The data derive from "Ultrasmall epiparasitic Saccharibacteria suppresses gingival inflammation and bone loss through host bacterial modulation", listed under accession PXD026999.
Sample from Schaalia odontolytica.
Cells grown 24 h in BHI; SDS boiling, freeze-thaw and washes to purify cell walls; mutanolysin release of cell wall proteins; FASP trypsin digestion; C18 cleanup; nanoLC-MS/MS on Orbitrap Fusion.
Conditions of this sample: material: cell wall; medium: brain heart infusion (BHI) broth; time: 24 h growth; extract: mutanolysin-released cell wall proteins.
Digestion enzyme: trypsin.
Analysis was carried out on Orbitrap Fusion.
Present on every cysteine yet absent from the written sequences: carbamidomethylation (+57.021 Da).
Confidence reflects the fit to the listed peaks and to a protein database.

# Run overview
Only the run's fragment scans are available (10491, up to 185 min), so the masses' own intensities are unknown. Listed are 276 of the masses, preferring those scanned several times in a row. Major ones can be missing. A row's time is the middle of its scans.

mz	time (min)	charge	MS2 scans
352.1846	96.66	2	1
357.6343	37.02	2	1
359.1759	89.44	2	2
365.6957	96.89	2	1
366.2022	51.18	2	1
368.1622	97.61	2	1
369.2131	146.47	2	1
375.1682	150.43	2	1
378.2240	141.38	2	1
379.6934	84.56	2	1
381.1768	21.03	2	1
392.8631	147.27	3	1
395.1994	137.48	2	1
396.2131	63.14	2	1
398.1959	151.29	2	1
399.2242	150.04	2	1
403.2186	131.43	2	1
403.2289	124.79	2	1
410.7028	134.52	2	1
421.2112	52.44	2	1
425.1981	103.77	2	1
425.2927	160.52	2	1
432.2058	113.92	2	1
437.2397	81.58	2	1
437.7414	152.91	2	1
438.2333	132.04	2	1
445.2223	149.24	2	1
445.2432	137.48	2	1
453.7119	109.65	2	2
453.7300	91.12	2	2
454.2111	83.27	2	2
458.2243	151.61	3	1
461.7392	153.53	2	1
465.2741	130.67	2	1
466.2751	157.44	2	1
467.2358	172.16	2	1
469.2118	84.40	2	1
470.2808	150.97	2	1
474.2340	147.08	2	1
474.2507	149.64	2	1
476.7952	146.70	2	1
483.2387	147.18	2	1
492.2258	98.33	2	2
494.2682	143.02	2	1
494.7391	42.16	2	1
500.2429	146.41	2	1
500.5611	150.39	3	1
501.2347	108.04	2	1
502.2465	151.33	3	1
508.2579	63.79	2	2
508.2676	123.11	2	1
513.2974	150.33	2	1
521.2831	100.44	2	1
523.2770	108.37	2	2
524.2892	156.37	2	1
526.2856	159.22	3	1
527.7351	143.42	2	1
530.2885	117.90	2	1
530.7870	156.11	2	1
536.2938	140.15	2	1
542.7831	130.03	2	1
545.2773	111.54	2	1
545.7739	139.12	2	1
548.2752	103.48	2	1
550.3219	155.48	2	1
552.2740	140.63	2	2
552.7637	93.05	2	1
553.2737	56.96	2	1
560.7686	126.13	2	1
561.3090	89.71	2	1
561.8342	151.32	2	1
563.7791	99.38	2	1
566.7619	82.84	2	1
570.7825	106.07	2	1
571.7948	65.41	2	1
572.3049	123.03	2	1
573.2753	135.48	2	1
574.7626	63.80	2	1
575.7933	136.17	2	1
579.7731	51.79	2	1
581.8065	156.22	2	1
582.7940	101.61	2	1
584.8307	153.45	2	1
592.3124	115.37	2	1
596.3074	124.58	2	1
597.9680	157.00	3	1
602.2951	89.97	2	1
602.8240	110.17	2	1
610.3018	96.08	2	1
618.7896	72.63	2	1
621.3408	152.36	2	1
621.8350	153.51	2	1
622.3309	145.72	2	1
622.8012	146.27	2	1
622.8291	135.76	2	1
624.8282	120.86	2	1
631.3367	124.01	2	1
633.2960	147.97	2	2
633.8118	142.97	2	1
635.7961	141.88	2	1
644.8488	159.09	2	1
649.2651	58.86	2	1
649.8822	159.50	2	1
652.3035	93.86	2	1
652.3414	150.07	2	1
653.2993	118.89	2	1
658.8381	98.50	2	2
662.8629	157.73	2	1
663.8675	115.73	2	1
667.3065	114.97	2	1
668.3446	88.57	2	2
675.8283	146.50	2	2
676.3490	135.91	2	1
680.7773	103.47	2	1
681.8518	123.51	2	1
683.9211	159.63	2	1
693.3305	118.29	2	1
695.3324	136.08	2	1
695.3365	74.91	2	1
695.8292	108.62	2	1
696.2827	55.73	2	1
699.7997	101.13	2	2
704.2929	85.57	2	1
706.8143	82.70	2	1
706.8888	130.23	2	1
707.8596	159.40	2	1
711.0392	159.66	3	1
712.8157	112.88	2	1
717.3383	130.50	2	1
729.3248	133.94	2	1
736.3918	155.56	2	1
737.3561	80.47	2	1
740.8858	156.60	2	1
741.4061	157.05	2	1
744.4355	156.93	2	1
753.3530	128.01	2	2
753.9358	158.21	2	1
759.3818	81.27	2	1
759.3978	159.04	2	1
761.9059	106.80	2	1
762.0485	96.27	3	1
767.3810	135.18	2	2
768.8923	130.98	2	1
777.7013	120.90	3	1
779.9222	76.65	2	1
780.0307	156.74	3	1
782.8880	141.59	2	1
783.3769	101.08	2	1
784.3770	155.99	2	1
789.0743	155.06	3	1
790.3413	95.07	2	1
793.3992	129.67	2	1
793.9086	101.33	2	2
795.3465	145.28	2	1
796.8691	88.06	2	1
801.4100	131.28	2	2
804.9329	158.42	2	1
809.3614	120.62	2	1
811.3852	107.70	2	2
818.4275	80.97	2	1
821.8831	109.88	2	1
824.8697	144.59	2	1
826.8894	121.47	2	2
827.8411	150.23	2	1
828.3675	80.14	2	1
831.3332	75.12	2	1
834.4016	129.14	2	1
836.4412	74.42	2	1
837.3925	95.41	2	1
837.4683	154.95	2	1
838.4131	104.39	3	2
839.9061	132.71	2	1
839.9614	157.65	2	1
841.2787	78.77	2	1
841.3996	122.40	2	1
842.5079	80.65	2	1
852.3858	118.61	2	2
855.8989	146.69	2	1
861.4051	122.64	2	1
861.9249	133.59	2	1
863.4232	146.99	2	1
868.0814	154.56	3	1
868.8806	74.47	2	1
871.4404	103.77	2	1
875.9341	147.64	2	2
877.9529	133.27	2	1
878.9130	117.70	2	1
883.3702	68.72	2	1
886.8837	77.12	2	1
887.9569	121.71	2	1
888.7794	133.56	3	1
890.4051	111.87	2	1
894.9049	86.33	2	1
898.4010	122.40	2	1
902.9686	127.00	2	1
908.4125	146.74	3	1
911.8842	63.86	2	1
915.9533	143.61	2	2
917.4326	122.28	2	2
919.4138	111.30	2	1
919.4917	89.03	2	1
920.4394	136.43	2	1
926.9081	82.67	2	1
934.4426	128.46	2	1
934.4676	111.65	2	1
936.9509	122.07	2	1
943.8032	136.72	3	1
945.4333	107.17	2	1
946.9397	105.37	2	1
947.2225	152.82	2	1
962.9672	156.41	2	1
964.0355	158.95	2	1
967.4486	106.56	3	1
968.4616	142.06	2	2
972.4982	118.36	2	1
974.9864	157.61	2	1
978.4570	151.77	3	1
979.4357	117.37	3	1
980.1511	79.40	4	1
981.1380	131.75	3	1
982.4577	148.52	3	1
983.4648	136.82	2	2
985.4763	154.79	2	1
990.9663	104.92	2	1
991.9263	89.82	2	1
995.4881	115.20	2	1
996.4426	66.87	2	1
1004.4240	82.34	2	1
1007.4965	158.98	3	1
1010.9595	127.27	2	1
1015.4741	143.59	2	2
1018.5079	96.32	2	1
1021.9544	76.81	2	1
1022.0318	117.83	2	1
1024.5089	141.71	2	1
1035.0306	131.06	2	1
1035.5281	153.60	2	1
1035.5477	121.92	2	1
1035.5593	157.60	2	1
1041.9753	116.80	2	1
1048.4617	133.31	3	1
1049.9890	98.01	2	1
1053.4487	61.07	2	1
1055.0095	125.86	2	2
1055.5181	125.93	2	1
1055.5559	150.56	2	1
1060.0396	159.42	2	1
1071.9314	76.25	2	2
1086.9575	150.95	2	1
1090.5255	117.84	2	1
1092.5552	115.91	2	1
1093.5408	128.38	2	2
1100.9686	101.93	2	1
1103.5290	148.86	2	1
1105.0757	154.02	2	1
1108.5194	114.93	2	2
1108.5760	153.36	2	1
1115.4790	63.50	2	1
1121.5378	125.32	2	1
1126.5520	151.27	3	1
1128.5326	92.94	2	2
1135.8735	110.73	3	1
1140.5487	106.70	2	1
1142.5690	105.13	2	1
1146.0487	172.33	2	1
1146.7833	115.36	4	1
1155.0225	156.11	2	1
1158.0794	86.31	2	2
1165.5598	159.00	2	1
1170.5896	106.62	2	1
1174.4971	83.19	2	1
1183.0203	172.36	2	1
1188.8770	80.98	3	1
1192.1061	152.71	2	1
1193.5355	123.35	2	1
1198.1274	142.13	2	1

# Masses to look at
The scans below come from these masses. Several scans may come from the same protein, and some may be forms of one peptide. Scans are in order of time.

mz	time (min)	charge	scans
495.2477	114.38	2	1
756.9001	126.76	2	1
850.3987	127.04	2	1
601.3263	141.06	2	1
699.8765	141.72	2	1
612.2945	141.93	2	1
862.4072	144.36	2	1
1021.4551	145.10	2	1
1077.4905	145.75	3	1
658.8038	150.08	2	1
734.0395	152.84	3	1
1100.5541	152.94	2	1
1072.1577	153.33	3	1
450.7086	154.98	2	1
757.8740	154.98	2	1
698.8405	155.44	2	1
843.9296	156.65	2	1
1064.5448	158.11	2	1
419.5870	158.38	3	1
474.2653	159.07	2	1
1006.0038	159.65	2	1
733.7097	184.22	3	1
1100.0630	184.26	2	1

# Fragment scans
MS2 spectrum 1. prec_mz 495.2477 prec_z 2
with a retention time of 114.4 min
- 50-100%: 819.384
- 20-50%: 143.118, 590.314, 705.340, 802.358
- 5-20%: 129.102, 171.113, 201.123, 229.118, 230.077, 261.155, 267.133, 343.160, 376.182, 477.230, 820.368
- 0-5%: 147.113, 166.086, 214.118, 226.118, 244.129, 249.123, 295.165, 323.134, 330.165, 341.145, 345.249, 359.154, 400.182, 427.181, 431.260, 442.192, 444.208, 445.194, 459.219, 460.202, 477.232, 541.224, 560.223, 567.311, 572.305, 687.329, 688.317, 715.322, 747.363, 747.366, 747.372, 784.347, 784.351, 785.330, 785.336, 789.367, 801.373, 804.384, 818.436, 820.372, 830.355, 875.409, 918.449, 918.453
Peak assignments: 147.113 y1 +K, 261.155 y2 +N, 376.182 y3 +D, 477.230 y4 +T, 590.314 y5 +L, 705.340 y6 +D, 819.384 y7 +N, 918.453 y8 +V, 171.113 b2 +AV, 400.182 b4 +ND, 129.102 y1-H2O, 244.129 y2-NH3, 359.154 y3-NH3, 459.219 y4-H2O, 460.202 y4-NH3, 572.305 y5-H2O, 687.329 y6-H2O, 688.317 y6-NH3, 801.373 y7-H2O, 802.358 y7-NH3, 143.118 a2, 201.123 int. DL-CO, 214.118 int. VN, 229.118 int. DL, 230.077 int. ND, 330.165 int. DLT, 343.160 int. NDL, 444.208 int. NDLT, 445.194 int. DLTD
Best match: AVNDLTDNK - 99%

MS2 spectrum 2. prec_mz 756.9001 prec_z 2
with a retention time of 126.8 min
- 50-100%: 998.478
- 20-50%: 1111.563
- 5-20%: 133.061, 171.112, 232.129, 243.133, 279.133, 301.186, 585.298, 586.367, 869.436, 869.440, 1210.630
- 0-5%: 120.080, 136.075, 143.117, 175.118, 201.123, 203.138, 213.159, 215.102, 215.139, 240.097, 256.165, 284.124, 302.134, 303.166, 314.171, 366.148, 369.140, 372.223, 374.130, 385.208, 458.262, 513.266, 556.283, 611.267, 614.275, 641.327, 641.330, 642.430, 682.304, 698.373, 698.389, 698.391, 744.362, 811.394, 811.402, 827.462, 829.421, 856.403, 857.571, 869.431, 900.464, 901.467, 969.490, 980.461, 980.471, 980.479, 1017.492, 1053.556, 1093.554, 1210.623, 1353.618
Peak assignments: 133.061 y1 +N, 232.129 y2 +V, 303.166 y3 +A, 256.165 b3 +AAL, 385.208 b4 +E, 513.266 b5 +Q, 641.327 b7 +GA, 869.436 b9 +DI, 998.478 b10 +E, 1111.563 b11 +I, 1210.630 b12 +V, 215.102 y2-NH3, 980.471 b10-H2O, 1093.554 b11-H2O, 143.117 int. VA-CO, 171.112 int. VA, 213.159 int. IV, 215.139 int. LE-CO, 243.133 int. LE, 314.171 int. ALE
Best match: AALEQGADIEIVAVN - 99%

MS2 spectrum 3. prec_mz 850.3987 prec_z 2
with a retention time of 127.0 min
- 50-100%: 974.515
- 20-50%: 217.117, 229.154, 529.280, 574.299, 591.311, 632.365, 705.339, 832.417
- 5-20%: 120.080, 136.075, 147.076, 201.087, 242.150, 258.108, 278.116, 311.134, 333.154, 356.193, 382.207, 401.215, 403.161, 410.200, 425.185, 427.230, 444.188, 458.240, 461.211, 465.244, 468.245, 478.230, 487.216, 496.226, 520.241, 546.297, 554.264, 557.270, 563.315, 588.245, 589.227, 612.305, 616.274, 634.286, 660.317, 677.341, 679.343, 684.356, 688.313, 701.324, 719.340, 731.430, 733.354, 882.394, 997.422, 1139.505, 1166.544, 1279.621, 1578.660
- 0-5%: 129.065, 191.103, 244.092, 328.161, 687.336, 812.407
Peak assignments: 468.245 y4, 679.343 y6 +PN, 1166.544 y12, 1279.621 y13 +L, 258.108 b2 +EQ, 496.226 y10-NH3^2, 403.161 b3-H2O, 136.075 immonium Y
Best match: EQYLGTGSGQPNYSAK - 80%

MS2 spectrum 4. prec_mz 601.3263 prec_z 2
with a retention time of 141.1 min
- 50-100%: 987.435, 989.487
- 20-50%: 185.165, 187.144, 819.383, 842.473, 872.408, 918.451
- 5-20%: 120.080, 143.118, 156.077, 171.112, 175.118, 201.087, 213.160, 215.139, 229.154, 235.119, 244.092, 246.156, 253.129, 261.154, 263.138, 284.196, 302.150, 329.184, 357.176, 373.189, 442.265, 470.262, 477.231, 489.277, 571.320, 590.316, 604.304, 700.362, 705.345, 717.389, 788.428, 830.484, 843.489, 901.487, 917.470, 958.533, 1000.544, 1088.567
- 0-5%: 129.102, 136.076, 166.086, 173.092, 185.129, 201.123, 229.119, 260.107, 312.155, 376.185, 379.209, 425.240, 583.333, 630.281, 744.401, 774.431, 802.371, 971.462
Compared with scan 1, this peptide measures about 212.16 Da heavier. The peaks in common include that scan's y2, y3, y4, y5, y6, y7 and y8.
Peak assignments: 261.154 y2 +NK, 376.185 y3 +D, 477.231 y4 +T, 590.316 y5 +L, 705.345 y6 +D, 819.383 y7 +N, 918.451 y8 +V, 989.487 y9 +A, 1088.567 y10 +V, 213.160 b2 +IV, 284.196 b3 +A, 129.102 y1-H2O, 802.371 y7-NH3, 971.462 y9-H2O, 185.165 a2
Best match: IVAVNDLTDNK - 99%

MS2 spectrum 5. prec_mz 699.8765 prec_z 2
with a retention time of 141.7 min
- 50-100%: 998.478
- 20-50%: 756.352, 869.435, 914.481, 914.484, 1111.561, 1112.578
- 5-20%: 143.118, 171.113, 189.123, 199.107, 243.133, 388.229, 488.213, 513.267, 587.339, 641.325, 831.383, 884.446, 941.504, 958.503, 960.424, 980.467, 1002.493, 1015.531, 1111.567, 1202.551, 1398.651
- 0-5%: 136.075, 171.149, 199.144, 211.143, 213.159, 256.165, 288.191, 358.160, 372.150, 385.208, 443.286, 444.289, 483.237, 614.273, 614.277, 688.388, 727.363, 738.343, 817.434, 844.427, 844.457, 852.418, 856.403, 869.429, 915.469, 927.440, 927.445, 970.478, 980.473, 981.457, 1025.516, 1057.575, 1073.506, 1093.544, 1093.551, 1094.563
Compared with scan 2, the neutral mass is about 114.05 Da lighter. Shared peaks include scan 2's b3, b4, b5, b7, b9, b10 and b11. Shifted by that mass: that scan's y3 to 189.123 (y2 here).
Peak assignments: 189.123 y2 +AV, 288.191 y3 +V, 256.165 b3 +AAL, 385.208 b4 +E, 513.267 b5 +Q, 641.325 b7 +GA, 756.352 b8 +D, 869.435 b9 +I, 998.478 b10 +E, 1111.561 b11 +I, 171.113 y2-H2O, 738.343 b8-H2O, 980.467 b10-H2O, 981.457 b10-NH3, 1093.551 b11-H2O, 970.478 a10, 213.159 int. IV, 243.133 int. LE, 358.160 int. DIE, 372.150 int. QGAD, 1094.563 b11-H2O iso1
Best match: AALEQGADIEIVAV - 99%

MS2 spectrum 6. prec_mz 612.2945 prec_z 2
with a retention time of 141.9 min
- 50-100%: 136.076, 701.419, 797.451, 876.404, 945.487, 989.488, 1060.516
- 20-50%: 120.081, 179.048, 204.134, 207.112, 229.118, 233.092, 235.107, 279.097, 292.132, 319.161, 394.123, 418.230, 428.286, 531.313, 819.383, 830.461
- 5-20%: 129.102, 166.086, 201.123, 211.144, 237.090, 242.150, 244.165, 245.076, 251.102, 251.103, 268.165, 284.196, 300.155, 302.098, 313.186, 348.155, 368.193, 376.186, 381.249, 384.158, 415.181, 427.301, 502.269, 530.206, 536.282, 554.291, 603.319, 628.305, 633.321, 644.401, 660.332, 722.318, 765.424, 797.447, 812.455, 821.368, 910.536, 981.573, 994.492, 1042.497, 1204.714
Peak assignments: 204.134 y2 +GK, 319.161 y3 +D, 418.230 y4 +V, 531.313 y5 +I, 644.401 y6 +I, 701.419 y7 +G, 830.461 y8 +E, 945.487 y9 +D, 1060.516 y10 +D, 279.097 b2 +YD, 394.123 b3 +D, 129.102 y1-H2O, 812.455 y8-H2O, 1042.497 y10-H2O, 251.103 a2, 245.076 int. DE, 284.196 int. GII, 300.155 int. EGI, 302.098 int. DEG, 415.181 int. DEGI, 136.076 immonium Y
Best match: YDDEGIIVDGK - 99%

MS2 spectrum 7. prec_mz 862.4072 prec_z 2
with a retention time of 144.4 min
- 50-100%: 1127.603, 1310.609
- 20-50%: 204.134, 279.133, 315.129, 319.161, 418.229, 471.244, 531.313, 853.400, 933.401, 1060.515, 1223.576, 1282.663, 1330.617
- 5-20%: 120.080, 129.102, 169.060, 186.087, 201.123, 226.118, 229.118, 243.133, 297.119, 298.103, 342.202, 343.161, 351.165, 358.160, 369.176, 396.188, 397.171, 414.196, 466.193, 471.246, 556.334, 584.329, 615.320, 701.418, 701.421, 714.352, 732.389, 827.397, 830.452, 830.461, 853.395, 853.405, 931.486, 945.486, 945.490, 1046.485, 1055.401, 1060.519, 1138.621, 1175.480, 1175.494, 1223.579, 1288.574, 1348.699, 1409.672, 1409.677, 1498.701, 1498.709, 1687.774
Compared with scan 6, the neutral mass is about 500.23 Da heavier. Recurring here: scan 6's y2, y3, y4, y5, y7, y8, y9 and y10.
Peak assignments: 204.134 y2 +GK, 319.161 y3 +D, 418.229 y4 +V, 531.313 y5 +I, 701.418 y7 +GI, 830.461 y8 +E, 945.490 y9 +D, 1060.515 y10 +D, 1223.579 y11 +Y, 1310.609 y12 +S, 1409.677 y13 +V, 186.087 b2 +QG, 315.129 b3 +E, 414.196 b4 +V, 129.102 y1-H2O, 169.060 b2-NH3, 297.119 b3-H2O, 298.103 b3-NH3, 396.188 b4-H2O, 397.171 b4-NH3, 1175.480 b11-H2O, 1288.574 b12-H2O, 853.400 prec-H2O^2, 201.123 int. EV-CO, 229.118 int. EV
Best match: QGEVSYDDEGIIVDGK - 99%

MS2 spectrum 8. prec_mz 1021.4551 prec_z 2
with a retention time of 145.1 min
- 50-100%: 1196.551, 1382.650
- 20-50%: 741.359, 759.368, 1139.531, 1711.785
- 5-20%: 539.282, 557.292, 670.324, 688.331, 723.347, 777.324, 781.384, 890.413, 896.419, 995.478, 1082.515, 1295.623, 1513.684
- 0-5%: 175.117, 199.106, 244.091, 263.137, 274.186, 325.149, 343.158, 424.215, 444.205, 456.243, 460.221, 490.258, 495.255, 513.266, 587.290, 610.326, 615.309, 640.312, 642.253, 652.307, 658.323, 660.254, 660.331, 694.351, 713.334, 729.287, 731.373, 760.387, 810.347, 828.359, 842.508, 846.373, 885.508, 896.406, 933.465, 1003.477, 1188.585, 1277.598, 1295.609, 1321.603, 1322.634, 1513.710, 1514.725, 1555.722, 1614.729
Peak assignments: 175.117 y1 +R, 274.186 y2 +V, 490.258 y4 +SE, 694.351 y6 +GF, 781.384 y7 +S, 896.406 y8 +D, 995.478 y9 +V, 1082.515 y10 +S, 1139.531 y11 +G, 1196.551 y12 +G, 1295.623 y13 +V, 1382.650 y14 +S, 1513.684 y15 +M, 1614.729 y16 +T, 1711.785 y17 +P, 244.091 b3 +GAD, 660.254 b7, 846.373 b9 +SV, 1277.598 y13-H2O, 642.253 b7-H2O, 729.287 b8-H2O, 828.359 b9-H2O, 199.106 int. PT
Best match: GADSPTMSVGGSVDSGFSEVR - 90%

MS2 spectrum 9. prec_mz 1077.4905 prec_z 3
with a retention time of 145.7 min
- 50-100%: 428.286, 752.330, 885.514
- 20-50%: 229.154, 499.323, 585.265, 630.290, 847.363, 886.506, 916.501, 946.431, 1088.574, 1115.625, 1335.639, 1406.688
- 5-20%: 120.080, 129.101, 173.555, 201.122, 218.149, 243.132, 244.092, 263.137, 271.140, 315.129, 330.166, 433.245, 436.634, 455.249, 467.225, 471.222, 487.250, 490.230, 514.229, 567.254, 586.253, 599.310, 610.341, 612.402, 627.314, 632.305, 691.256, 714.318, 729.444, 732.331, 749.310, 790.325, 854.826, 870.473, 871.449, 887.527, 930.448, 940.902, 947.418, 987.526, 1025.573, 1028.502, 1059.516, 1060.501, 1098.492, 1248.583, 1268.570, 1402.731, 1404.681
Peak assignments: 218.149 y2 +AK, 428.286 y4 +PL, 499.323 y5 +A, 612.402 y6 +L, 987.526 y9 +TNC, 1088.574 y10 +T, 1335.639 y12 +SC, 1406.688 y13 +A, 271.140 b3 +GVN, 471.222 b5 +EA, 749.310 b7 +DY, 201.122 y2-NH3, 129.101 a2, 315.129 int. NEA
Best match: GVNEADYDNATM(ox)NIVSNASCTTNCLAPLAK - 90%

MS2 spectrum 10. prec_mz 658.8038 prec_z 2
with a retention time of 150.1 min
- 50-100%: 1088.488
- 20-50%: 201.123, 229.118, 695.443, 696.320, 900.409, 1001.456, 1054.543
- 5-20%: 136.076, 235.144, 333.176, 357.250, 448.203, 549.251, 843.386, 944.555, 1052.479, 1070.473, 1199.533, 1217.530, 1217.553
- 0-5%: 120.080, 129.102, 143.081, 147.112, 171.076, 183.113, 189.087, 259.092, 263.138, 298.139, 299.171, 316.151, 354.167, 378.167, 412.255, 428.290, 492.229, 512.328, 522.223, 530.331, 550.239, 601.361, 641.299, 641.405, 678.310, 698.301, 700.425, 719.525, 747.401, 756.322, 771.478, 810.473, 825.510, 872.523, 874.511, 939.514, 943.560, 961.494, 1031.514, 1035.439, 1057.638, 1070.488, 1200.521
Peak assignments: 147.112 y1 +K, 333.176 y3 +GE, 448.203 y4 +D, 549.251 y5 +T, 696.320 y6 +F, 843.386 y7 +F, 900.409 y8 +G, 1001.456 y9 +T, 1088.488 y10 +S, 1217.530 y11 +E, 229.118 b2 +VE, 316.151 b3 +S, 129.102 y1-H2O, 678.310 y6-H2O, 492.229 y9-H2O^2, 1070.473 y10-H2O, 298.139 b3-H2O, 201.123 a2, 171.076 int. ST-H2O, 189.087 int. ST, 120.080 immonium F
Best match: VESTGFFTDGEK - 99%

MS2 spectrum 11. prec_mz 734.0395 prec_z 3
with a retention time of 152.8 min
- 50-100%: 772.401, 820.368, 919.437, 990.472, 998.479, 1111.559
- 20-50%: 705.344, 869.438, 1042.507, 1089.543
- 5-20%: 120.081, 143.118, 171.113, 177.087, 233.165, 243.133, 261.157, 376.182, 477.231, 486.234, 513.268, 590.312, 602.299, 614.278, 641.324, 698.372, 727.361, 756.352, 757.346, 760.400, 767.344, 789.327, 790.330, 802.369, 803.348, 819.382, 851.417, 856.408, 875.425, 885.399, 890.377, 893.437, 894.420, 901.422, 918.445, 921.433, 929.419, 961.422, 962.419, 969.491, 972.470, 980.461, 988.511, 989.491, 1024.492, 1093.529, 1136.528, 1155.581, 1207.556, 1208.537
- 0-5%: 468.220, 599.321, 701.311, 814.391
Compared with scan 2, this peptide measures about 687.31 Da heavier. Shared peaks include scan 2's b5, b7, b9, b10 and b11. Shifted by that mass: that scan's y1 to 820.368 (y7 here), y2 to 919.437 (y8 here), y3 to 990.472 (y9 here).
Peak assignments: 261.157 y2 +NK, 376.182 y3 +D, 477.231 y4 +T, 590.312 y5 +L, 705.344 y6 +D, 820.368 y7 +N(deam), 919.437 y8 +V, 990.472 y9 +A, 1089.543 y10 +V, 513.268 b5, 641.324 b7 +GA, 756.352 b8 +D, 869.438 b9 +I, 998.479 b10 +E, 1111.559 b11 +I, 803.348 y7-NH3, 901.422 y8-H2O, 972.470 y9-H2O, 851.417 b9-H2O, 980.461 b10-H2O, 143.118 int. VA-CO, 171.113 int. VA, 243.133 int. LE
Best match: AALEQGADIEIVAVN(deam)DLTDNK - 99%

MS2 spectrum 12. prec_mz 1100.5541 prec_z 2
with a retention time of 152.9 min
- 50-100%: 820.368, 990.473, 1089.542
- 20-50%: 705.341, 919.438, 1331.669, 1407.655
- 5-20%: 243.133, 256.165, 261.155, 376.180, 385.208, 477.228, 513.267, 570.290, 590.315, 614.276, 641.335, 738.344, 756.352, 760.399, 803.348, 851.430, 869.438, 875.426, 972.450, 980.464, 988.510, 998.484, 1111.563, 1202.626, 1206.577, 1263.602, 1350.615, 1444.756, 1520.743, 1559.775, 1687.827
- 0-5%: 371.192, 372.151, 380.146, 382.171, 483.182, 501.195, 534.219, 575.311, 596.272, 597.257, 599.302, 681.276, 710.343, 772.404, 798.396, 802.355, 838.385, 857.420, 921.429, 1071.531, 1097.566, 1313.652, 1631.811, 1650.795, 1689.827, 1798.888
The same neutral mass as scan 11, at another charge and at about the same time. Shared peaks include scan 11's y3, y4, y5, y6, y7, y8, y9 and y10.
Peak assignments: 261.155 y2 +NK, 376.180 y3 +D, 477.228 y4 +T, 590.315 y5 +L, 705.341 y6 +D, 820.368 y7 +N(deam), 919.438 y8 +V, 990.473 y9 +A, 1089.542 y10 +V, 1202.626 y11 +I, 1331.669 y12 +E, 1444.756 y13 +I, 1559.775 y14 +D, 1687.827 y16 +GA, 256.165 b3 +AAL, 385.208 b4 +E, 513.267 b5 +Q, 570.290 b6 +G, 756.352 b8 +AD, 869.438 b9 +I, 998.484 b10 +E, 1111.563 b11 +I, 802.355 y7-H2O, 803.348 y7-NH3, 1071.531 y10-H2O, 1313.652 y12-H2O, 1798.888 y17-NH3, 738.344 b8-H2O, 851.430 b9-H2O, 980.464 b10-H2O, 243.133 int. LE, 371.192 int. LEQ, 372.151 int. QGAD
Best match: AALEQGADIEIVAVN(deam)DLTDNK - 99%

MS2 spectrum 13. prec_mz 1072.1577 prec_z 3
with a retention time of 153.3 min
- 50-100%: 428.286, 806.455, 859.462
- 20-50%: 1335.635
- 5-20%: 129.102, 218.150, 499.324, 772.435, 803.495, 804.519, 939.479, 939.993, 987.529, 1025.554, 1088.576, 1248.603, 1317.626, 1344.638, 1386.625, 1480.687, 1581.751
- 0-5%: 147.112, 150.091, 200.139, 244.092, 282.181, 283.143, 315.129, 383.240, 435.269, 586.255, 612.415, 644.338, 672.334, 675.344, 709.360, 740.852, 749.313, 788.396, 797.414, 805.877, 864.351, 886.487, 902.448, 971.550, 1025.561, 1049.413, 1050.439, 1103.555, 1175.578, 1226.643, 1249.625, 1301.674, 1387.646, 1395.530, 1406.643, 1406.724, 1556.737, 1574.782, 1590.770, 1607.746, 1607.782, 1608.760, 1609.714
Against scan 9, this peptide measures about 16.00 Da lighter. Shared peaks include scan 9's b7, y2, y4, y5, y6, y9, y10 and y12.
Peak assignments: 147.112 y1 +K, 218.150 y2 +A, 428.286 y4 +PL, 499.324 y5 +A, 612.415 y6 +L, 772.435 y7 +C, 886.487 y8 +N, 987.529 y9 +T, 1088.576 y10 +T, 1248.603 y11 +C, 1335.635 y12 +S, 1607.746 y15 +SNA, 586.255 b6, 749.313 b7 +Y, 864.351 b8 +D, 1049.413 b10 +NA, 1395.530 b13 +TMN, 200.139 y2-H2O, 1317.626 y12-H2O, 129.102 a2, 282.181 int. LAP, 315.129 int. NEA, 1608.760 y15 iso1
Best match: GVNEADYDNATMNIVSNASCTTNCLAPLAK - 99%

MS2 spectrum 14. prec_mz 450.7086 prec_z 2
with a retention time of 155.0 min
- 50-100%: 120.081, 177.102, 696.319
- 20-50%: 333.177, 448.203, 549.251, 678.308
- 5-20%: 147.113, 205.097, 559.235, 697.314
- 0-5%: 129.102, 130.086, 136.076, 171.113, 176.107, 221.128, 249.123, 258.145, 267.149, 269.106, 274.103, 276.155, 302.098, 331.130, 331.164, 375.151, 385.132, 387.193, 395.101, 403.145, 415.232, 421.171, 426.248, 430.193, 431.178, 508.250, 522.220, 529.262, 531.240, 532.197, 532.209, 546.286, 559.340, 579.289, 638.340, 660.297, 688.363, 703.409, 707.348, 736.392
Relative to scan 10, the neutral mass is about 416.19 Da lighter. Shared peaks include scan 10's y1, y3, y4, y5 and y6.
Peak assignments: 147.113 y1 +K, 276.155 y2 +E, 333.177 y3 +G, 448.203 y4 +D, 549.251 y5 +T, 696.319 y6 +F, 205.097 b2 +GF, 129.102 y1-H2O, 130.086 y1-NH3, 258.145 y2-H2O, 430.193 y4-H2O, 431.178 y4-NH3, 531.240 y5-H2O, 678.308 y6-H2O, 177.102 a2, 221.128 int. FT-CO, 249.123 int. FT, 274.103 int. TDG, 302.098 int. DGE, 403.145 int. TDGE, 421.171 int. FTDG, 120.081 immonium F
Best match: GFFTDGEK - 99%

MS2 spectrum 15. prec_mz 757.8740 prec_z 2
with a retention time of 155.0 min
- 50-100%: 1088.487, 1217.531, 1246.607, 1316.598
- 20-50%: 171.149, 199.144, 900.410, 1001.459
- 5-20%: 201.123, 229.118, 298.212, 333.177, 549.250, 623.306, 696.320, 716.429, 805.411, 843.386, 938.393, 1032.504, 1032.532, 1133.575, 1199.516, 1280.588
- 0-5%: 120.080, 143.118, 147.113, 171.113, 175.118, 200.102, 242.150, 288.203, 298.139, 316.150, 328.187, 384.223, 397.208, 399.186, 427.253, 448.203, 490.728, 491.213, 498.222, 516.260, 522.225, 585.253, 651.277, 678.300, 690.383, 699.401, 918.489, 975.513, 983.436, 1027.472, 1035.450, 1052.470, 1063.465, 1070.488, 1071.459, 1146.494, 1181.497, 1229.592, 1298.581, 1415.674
Relative to scan 10, the neutral mass is about 198.14 Da heavier. The peaks in common include scan 10's y4, y5, y6, y7, y8, y9, y10 and y11. Shifted by that mass: scan 10's b2 to 427.253 (b4 here).
Peak assignments: 147.113 y1 +K, 333.177 y3 +GE, 448.203 y4 +D, 549.250 y5 +T, 696.320 y6 +F, 843.386 y7 +F, 900.410 y8 +G, 1001.459 y9 +T, 1088.487 y10 +S, 1217.531 y11 +E, 1316.598 y12 +V, 1415.674 y13 +V, 199.144 b2 +VV, 298.212 b3 +V, 427.253 b4 +E, 316.150 y3-NH3, 1071.459 y10-NH3, 1199.516 y11-H2O, 1298.581 y12-H2O, 171.149 a2, 201.123 int. VE-CO, 229.118 int. VE, 328.187 int. VVE, 120.080 immonium F
Best match: VVVESTGFFTDGEK - 99%

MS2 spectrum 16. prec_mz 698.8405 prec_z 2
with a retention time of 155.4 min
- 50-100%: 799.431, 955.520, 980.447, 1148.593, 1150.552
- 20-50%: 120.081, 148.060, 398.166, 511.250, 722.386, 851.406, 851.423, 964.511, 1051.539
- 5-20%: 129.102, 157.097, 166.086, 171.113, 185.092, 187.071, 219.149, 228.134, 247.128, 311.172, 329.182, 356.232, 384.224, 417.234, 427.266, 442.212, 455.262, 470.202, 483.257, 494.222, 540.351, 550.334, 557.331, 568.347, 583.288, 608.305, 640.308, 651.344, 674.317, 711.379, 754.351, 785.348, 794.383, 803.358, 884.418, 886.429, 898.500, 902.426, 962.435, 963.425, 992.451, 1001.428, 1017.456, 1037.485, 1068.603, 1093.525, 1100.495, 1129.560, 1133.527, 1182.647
Peak assignments: 148.060 y1 +E, 247.128 y2 +V, 417.234 y4 +LG, 886.429 y8, 398.166 b4, 511.250 b5 +L, 608.305 b6 +P, 794.383 b7 +W, 851.406 b8 +G, 980.447 b9 +E, 1093.525 b10 +L, 1150.552 b11 +G, 494.222 b5-NH3, 962.435 b9-H2O, 963.425 b9-NH3, 1133.527 b11-NH3, 483.257 a5, 470.202 int. PWGE, 583.288 int. PWGEL, 640.308 int. PWGELG
Best match: NPADLPWGELGVE - 99%

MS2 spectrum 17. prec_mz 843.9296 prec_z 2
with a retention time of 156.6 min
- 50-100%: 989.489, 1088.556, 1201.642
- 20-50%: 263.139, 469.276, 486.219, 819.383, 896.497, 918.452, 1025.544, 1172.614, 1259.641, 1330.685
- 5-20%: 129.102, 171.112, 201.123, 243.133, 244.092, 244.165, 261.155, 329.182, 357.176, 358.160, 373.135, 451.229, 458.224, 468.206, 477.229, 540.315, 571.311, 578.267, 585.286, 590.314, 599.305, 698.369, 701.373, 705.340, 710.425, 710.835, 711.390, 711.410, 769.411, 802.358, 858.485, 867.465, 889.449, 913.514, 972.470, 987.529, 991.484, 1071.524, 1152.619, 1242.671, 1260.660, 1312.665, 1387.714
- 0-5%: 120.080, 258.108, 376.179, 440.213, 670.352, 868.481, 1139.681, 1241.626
Against scan 4, the neutral mass is about 485.21 Da heavier. Shared peaks include scan 4's y3, y4, y5, y6, y7, y8, y9 and y10. Moved by the same mass: that scan's b2 to 698.369 (b7 here), b3 to 769.411 (b8 here).
Peak assignments: 261.155 y2 +NK, 376.179 y3 +D, 477.229 y4 +T, 590.314 y5 +L, 705.340 y6 +D, 819.383 y7 +N, 918.452 y8 +V, 989.489 y9 +A, 1088.556 y10 +V, 1201.642 y11 +I, 1330.685 y12 +E, 244.092 b3 +GAD, 357.176 b4 +I, 486.219 b5 +E, 599.305 b6 +I, 698.369 b7 +V, 769.411 b8 +A, 868.481 b9 +V, 129.102 y1-H2O, 802.358 y7-NH3, 972.470 y9-NH3, 1071.524 y10-NH3, 1312.665 y12-H2O, 468.206 b5-H2O, 329.182 a4, 458.224 a5, 571.311 a6, 171.112 int. VA, 243.133 int. IE, 358.160 int. DIE
Best match: GADIEIVAVNDLTDNK - 99%

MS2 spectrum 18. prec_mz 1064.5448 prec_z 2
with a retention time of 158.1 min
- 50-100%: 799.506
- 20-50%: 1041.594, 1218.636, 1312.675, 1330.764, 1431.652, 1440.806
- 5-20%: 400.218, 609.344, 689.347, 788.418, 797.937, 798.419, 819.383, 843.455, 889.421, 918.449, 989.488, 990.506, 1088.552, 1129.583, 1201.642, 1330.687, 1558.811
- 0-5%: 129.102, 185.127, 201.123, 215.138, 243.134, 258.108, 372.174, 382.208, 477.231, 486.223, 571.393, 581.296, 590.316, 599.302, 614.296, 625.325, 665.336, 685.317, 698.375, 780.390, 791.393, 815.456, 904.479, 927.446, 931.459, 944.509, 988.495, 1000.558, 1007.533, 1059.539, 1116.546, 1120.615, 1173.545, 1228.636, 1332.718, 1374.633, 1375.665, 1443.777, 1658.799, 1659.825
Against scan 17, the neutral mass is about 441.23 Da heavier. Recurring here: scan 17's y4, y5, y7, y8, y9, y10, y11 and y12. Moved by the same mass: that scan's b3 to 685.317 (b7 here), b5 to 927.446 (b9 here).
Peak assignments: 477.231 y4, 590.316 y5 +L, 819.383 y7 +ND, 918.449 y8 +V, 989.488 y9 +A, 1088.552 y10 +V, 1201.642 y11 +I, 1330.687 y12 +E, 1443.777 y13 +I, 1558.811 y14 +D, 185.127 b2 +AL, 685.317 b7, 927.446 b9 +IE, 129.102 y1-H2O, 1312.675 y12-H2O, 780.390 b8-H2O
Best match: ALEQGADIEIVAVNDLTDNK - 99%

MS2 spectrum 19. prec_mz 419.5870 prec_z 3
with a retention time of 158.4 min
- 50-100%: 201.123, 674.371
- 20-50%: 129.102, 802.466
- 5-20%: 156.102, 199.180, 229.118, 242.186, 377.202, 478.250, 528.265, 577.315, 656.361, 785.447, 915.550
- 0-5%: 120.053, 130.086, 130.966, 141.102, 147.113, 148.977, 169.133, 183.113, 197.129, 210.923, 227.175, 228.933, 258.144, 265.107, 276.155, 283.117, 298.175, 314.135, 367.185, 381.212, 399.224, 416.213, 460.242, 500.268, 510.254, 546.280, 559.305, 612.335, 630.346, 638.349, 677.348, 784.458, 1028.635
Peak assignments: 147.113 y1 +K, 276.155 y2 +E, 377.202 y3 +T, 478.250 y4 +T, 577.315 y5 +V, 674.371 y6 +P, 802.466 y7 +K, 915.550 y8 +L, 1028.635 y9 +I, 229.118 b2 +DI, 129.102 y1-H2O, 130.086 y1-NH3, 258.144 y2-H2O, 460.242 y4-H2O, 559.305 y5-H2O, 656.361 y6-H2O, 784.458 y7-H2O, 785.447 y7-NH3, 201.123 a2, 169.133 int. PV-CO, 197.129 int. PV, 199.180 int. II-CO, 227.175 int. II, 242.186 int. LK, 298.175 int. PVT, 399.224 int. PVTT, 528.265 int. PVTTE
Best match: DIILKPVTTEK - 99%

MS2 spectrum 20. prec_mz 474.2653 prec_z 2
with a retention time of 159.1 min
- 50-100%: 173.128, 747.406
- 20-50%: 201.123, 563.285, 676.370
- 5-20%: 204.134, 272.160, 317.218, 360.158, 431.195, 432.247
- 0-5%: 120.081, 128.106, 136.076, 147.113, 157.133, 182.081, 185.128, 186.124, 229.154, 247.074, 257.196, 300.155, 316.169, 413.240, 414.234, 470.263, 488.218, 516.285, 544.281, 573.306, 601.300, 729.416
Peak assignments: 147.113 y1 +K, 204.134 y2 +G, 317.218 y3 +L, 432.247 y4 +D, 563.285 y5 +M, 676.370 y6 +L, 747.406 y7 +A, 201.123 b2 +SL, 272.160 b3 +A, 516.285 b5 +LM, 186.124 y2-H2O, 414.234 y4-H2O, 173.128 a2, 157.133 int. LA-CO, 185.128 int. LA, 247.074 int. MD, 316.169 int. ALM, 360.158 int. LMD, 431.195 int. ALMD
Best match: SLALMDLGK - 99%

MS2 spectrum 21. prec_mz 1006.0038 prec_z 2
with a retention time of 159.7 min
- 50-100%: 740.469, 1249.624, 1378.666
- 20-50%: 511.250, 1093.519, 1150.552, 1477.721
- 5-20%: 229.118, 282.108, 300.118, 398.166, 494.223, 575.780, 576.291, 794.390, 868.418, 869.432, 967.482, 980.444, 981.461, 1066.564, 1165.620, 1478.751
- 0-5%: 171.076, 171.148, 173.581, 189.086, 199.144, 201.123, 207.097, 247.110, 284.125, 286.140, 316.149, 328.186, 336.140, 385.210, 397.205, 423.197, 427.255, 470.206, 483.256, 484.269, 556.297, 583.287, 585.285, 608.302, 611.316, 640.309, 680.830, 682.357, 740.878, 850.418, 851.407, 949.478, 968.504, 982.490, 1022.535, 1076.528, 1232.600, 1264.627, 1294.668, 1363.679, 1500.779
Relative to scan 16, this peptide measures about 614.33 Da heavier. Recurring here: that scan's b4, b5, b6, b7, b8, b9, b10 and b11. Moved by the same mass: that scan's y8 to 1500.779 (y14 here).
Peak assignments: 207.097 y2 +ST, 336.140 y3 +E, 1500.779 y14, 398.166 b4, 511.250 b5 +L, 608.302 b6 +P, 794.390 b7 +W, 851.407 b8 +G, 980.444 b9 +E, 1093.519 b10 +L, 1150.552 b11 +G, 1249.624 b12 +V, 1378.666 b13 +E, 1477.721 b14 +V, 189.086 y2-H2O, 494.223 b5-NH3, 1232.600 b12-NH3, 483.256 a5, 171.148 int. VV-CO, 199.144 int. VV, 201.123 int. DL-CO, 229.118 int. DL, 284.125 int. PAD, 286.140 int. GVE, 316.149 int. VES, 328.186 int. VEV, 385.210 int. GVEV, 397.205 int. PADL, 427.255 int. VEVV, 583.287 int. PWGEL, 640.309 int. PWGELG
Best match: NPADLPWGELGVEVVVEST - 99%

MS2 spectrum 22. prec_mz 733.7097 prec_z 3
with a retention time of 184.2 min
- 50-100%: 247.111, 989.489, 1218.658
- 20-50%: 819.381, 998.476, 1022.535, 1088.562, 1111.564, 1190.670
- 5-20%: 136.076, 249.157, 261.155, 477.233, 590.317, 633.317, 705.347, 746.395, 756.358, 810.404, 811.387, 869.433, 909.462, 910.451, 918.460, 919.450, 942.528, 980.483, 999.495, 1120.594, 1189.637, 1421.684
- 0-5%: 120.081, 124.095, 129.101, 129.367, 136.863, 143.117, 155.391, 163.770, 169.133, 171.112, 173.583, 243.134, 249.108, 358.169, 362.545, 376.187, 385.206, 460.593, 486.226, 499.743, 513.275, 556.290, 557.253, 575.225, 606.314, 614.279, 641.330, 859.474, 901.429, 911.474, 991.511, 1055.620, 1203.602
Relative to scan 12, this peptide measures about 0.99 Da lighter. The peaks in common include that scan's b9, b10, b11, y2, y3, y4, y5 and y6. Shifted by that mass: scan 12's y7 to 819.381, y8 to 918.460, y9 to 989.489, y10 to 1088.562.
Peak assignments: 261.155 y2 +NK, 376.187 y3 +D, 477.233 y4 +T, 590.317 y5 +L, 705.347 y6 +D, 819.381 y7 +N, 918.460 y8 +V, 989.489 y9 +A, 1088.562 y10 +V, 385.206 b4, 513.275 b5 +Q, 641.330 b7 +GA, 756.358 b8 +D, 869.433 b9 +I, 998.476 b10 +E, 1111.564 b11 +I, 129.101 y1-H2O, 358.169 y3-H2O, 901.429 y8-NH3, 980.483 b10-H2O
Best match: AALEQGADIEIVAVNDLTDNK - 99%

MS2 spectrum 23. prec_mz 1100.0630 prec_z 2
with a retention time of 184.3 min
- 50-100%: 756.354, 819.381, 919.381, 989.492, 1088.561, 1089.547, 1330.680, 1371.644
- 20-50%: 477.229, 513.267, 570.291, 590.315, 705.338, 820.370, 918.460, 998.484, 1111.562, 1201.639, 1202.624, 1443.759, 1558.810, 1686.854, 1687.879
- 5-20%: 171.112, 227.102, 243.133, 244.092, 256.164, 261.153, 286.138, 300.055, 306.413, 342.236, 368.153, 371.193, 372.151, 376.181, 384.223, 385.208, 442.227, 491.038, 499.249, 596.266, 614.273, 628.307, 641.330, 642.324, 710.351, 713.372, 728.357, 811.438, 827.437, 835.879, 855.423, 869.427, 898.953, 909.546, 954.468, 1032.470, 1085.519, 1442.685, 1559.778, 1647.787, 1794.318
Same neutral mass as scan 22, in a different charge state and at about the same time. Recurring here: scan 22's y3, y4, y5, y6, y7, y8, y9 and y10.
Peak assignments: 261.153 y2 +NK, 376.181 y3 +D, 477.229 y4 +T, 590.315 y5 +L, 705.338 y6 +D, 819.381 y7 +N, 918.460 y8 +V, 989.492 y9 +A, 1088.561 y10 +V, 1201.639 y11 +I, 1330.680 y12 +E, 1443.759 y13 +I, 1558.810 y14 +D, 1686.854 y16 +GA, 256.164 b3 +AAL, 385.208 b4 +E, 513.267 b5 +Q, 570.291 b6 +G, 641.330 b7 +A, 756.354 b8 +D, 869.427 b9 +I, 998.484 b10 +E, 1111.562 b11 +I, 713.372 y13-H2O^2, 898.953 y17-H2O^2, 728.357 a8, 171.112 int. VA, 243.133 int. LE, 244.092 int. GAD, 371.193 int. LEQ, 372.151 int. QGAD, 384.223 int. VAVN, 442.227 int. ALEQ
Best match: AALEQGADIEIVAVNDLTDNK - 99%

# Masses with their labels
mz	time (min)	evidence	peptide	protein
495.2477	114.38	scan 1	AVNDLTDNK	Glyceraldehyde-3-phosphate dehydrogenase (A0A0V8RR28)
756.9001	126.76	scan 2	AALEQGADIEIVAVN	Glyceraldehyde-3-phosphate dehydrogenase (A0A0V8RR28)
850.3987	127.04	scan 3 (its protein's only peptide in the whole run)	EQYLGTGSGQPNYSAK (uncertain)	Uncharacterized protein (A0A0V8RZ72), if the peptide is right (rests on one peptide)
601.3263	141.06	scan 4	IVAVNDLTDNK	Glyceraldehyde-3-phosphate dehydrogenase (A0A0V8RR28)
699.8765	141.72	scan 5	AALEQGADIEIVAV	Glyceraldehyde-3-phosphate dehydrogenase (A0A0V8RR28)
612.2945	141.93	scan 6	YDDEGIIVDGK	Glyceraldehyde-3-phosphate dehydrogenase (A0A0V8RR28)
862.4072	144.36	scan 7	QGEVSYDDEGIIVDGK	Glyceraldehyde-3-phosphate dehydrogenase (A0A0V8RR28)
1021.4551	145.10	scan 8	GADSPTMSVGGSVDSGFSEVR	ligA
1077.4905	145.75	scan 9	GVNEADYDNATM(ox)NIVSNASCTTNCLAPLAK	Glyceraldehyde-3-phosphate dehydrogenase (A0A0V8RR28)
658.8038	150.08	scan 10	VESTGFFTDGEK	Glyceraldehyde-3-phosphate dehydrogenase (A0A0V8RR28)
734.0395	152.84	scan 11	AALEQGADIEIVAVN(deam)DLTDNK	Glyceraldehyde-3-phosphate dehydrogenase (A0A0V8RR28)
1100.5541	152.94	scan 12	AALEQGADIEIVAVN(deam)DLTDNK	Glyceraldehyde-3-phosphate dehydrogenase (A0A0V8RR28)
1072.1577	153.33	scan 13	GVNEADYDNATMNIVSNASCTTNCLAPLAK	Glyceraldehyde-3-phosphate dehydrogenase (A0A0V8RR28)
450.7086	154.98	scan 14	GFFTDGEK	Glyceraldehyde-3-phosphate dehydrogenase (A0A0V8RR28)
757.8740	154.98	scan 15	VVVESTGFFTDGEK	Glyceraldehyde-3-phosphate dehydrogenase (A0A0V8RR28)
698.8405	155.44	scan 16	NPADLPWGELGVE	Glyceraldehyde-3-phosphate dehydrogenase (A0A0V8RR28)
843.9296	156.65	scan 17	GADIEIVAVNDLTDNK	Glyceraldehyde-3-phosphate dehydrogenase (A0A0V8RR28)
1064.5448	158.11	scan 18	ALEQGADIEIVAVNDLTDNK	Glyceraldehyde-3-phosphate dehydrogenase (A0A0V8RR28)
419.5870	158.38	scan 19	DIILKPVTTEK	rplW
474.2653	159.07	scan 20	SLALMDLGK	rplW
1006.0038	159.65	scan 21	NPADLPWGELGVEVVVEST	Glyceraldehyde-3-phosphate dehydrogenase (A0A0V8RR28)
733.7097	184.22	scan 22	AALEQGADIEIVAVNDLTDNK	Glyceraldehyde-3-phosphate dehydrogenase (A0A0V8RR28)
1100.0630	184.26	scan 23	AALEQGADIEIVAVNDLTDNK	Glyceraldehyde-3-phosphate dehydrogenase (A0A0V8RR28)

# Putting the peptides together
- Scans 1, 2, 4, 5, 6, 7, 9, 10, 11, 12, 13, 14, 15, 16, 17, 18, 21, 22 and 23: 15 peptides of Glyceraldehyde-3-phosphate dehydrogenase (APY09_07955, A0A0V8RR28). These scans cover residues 20-40, 56-71, 80-106 and 134-163 of its 335 residues.
- Scans 19 and 20: 2 peptides of Large ribosomal subunit protein uL23 (rplW, A0A0V8RY67). These scans cover residues 12-31 of its 101 residues.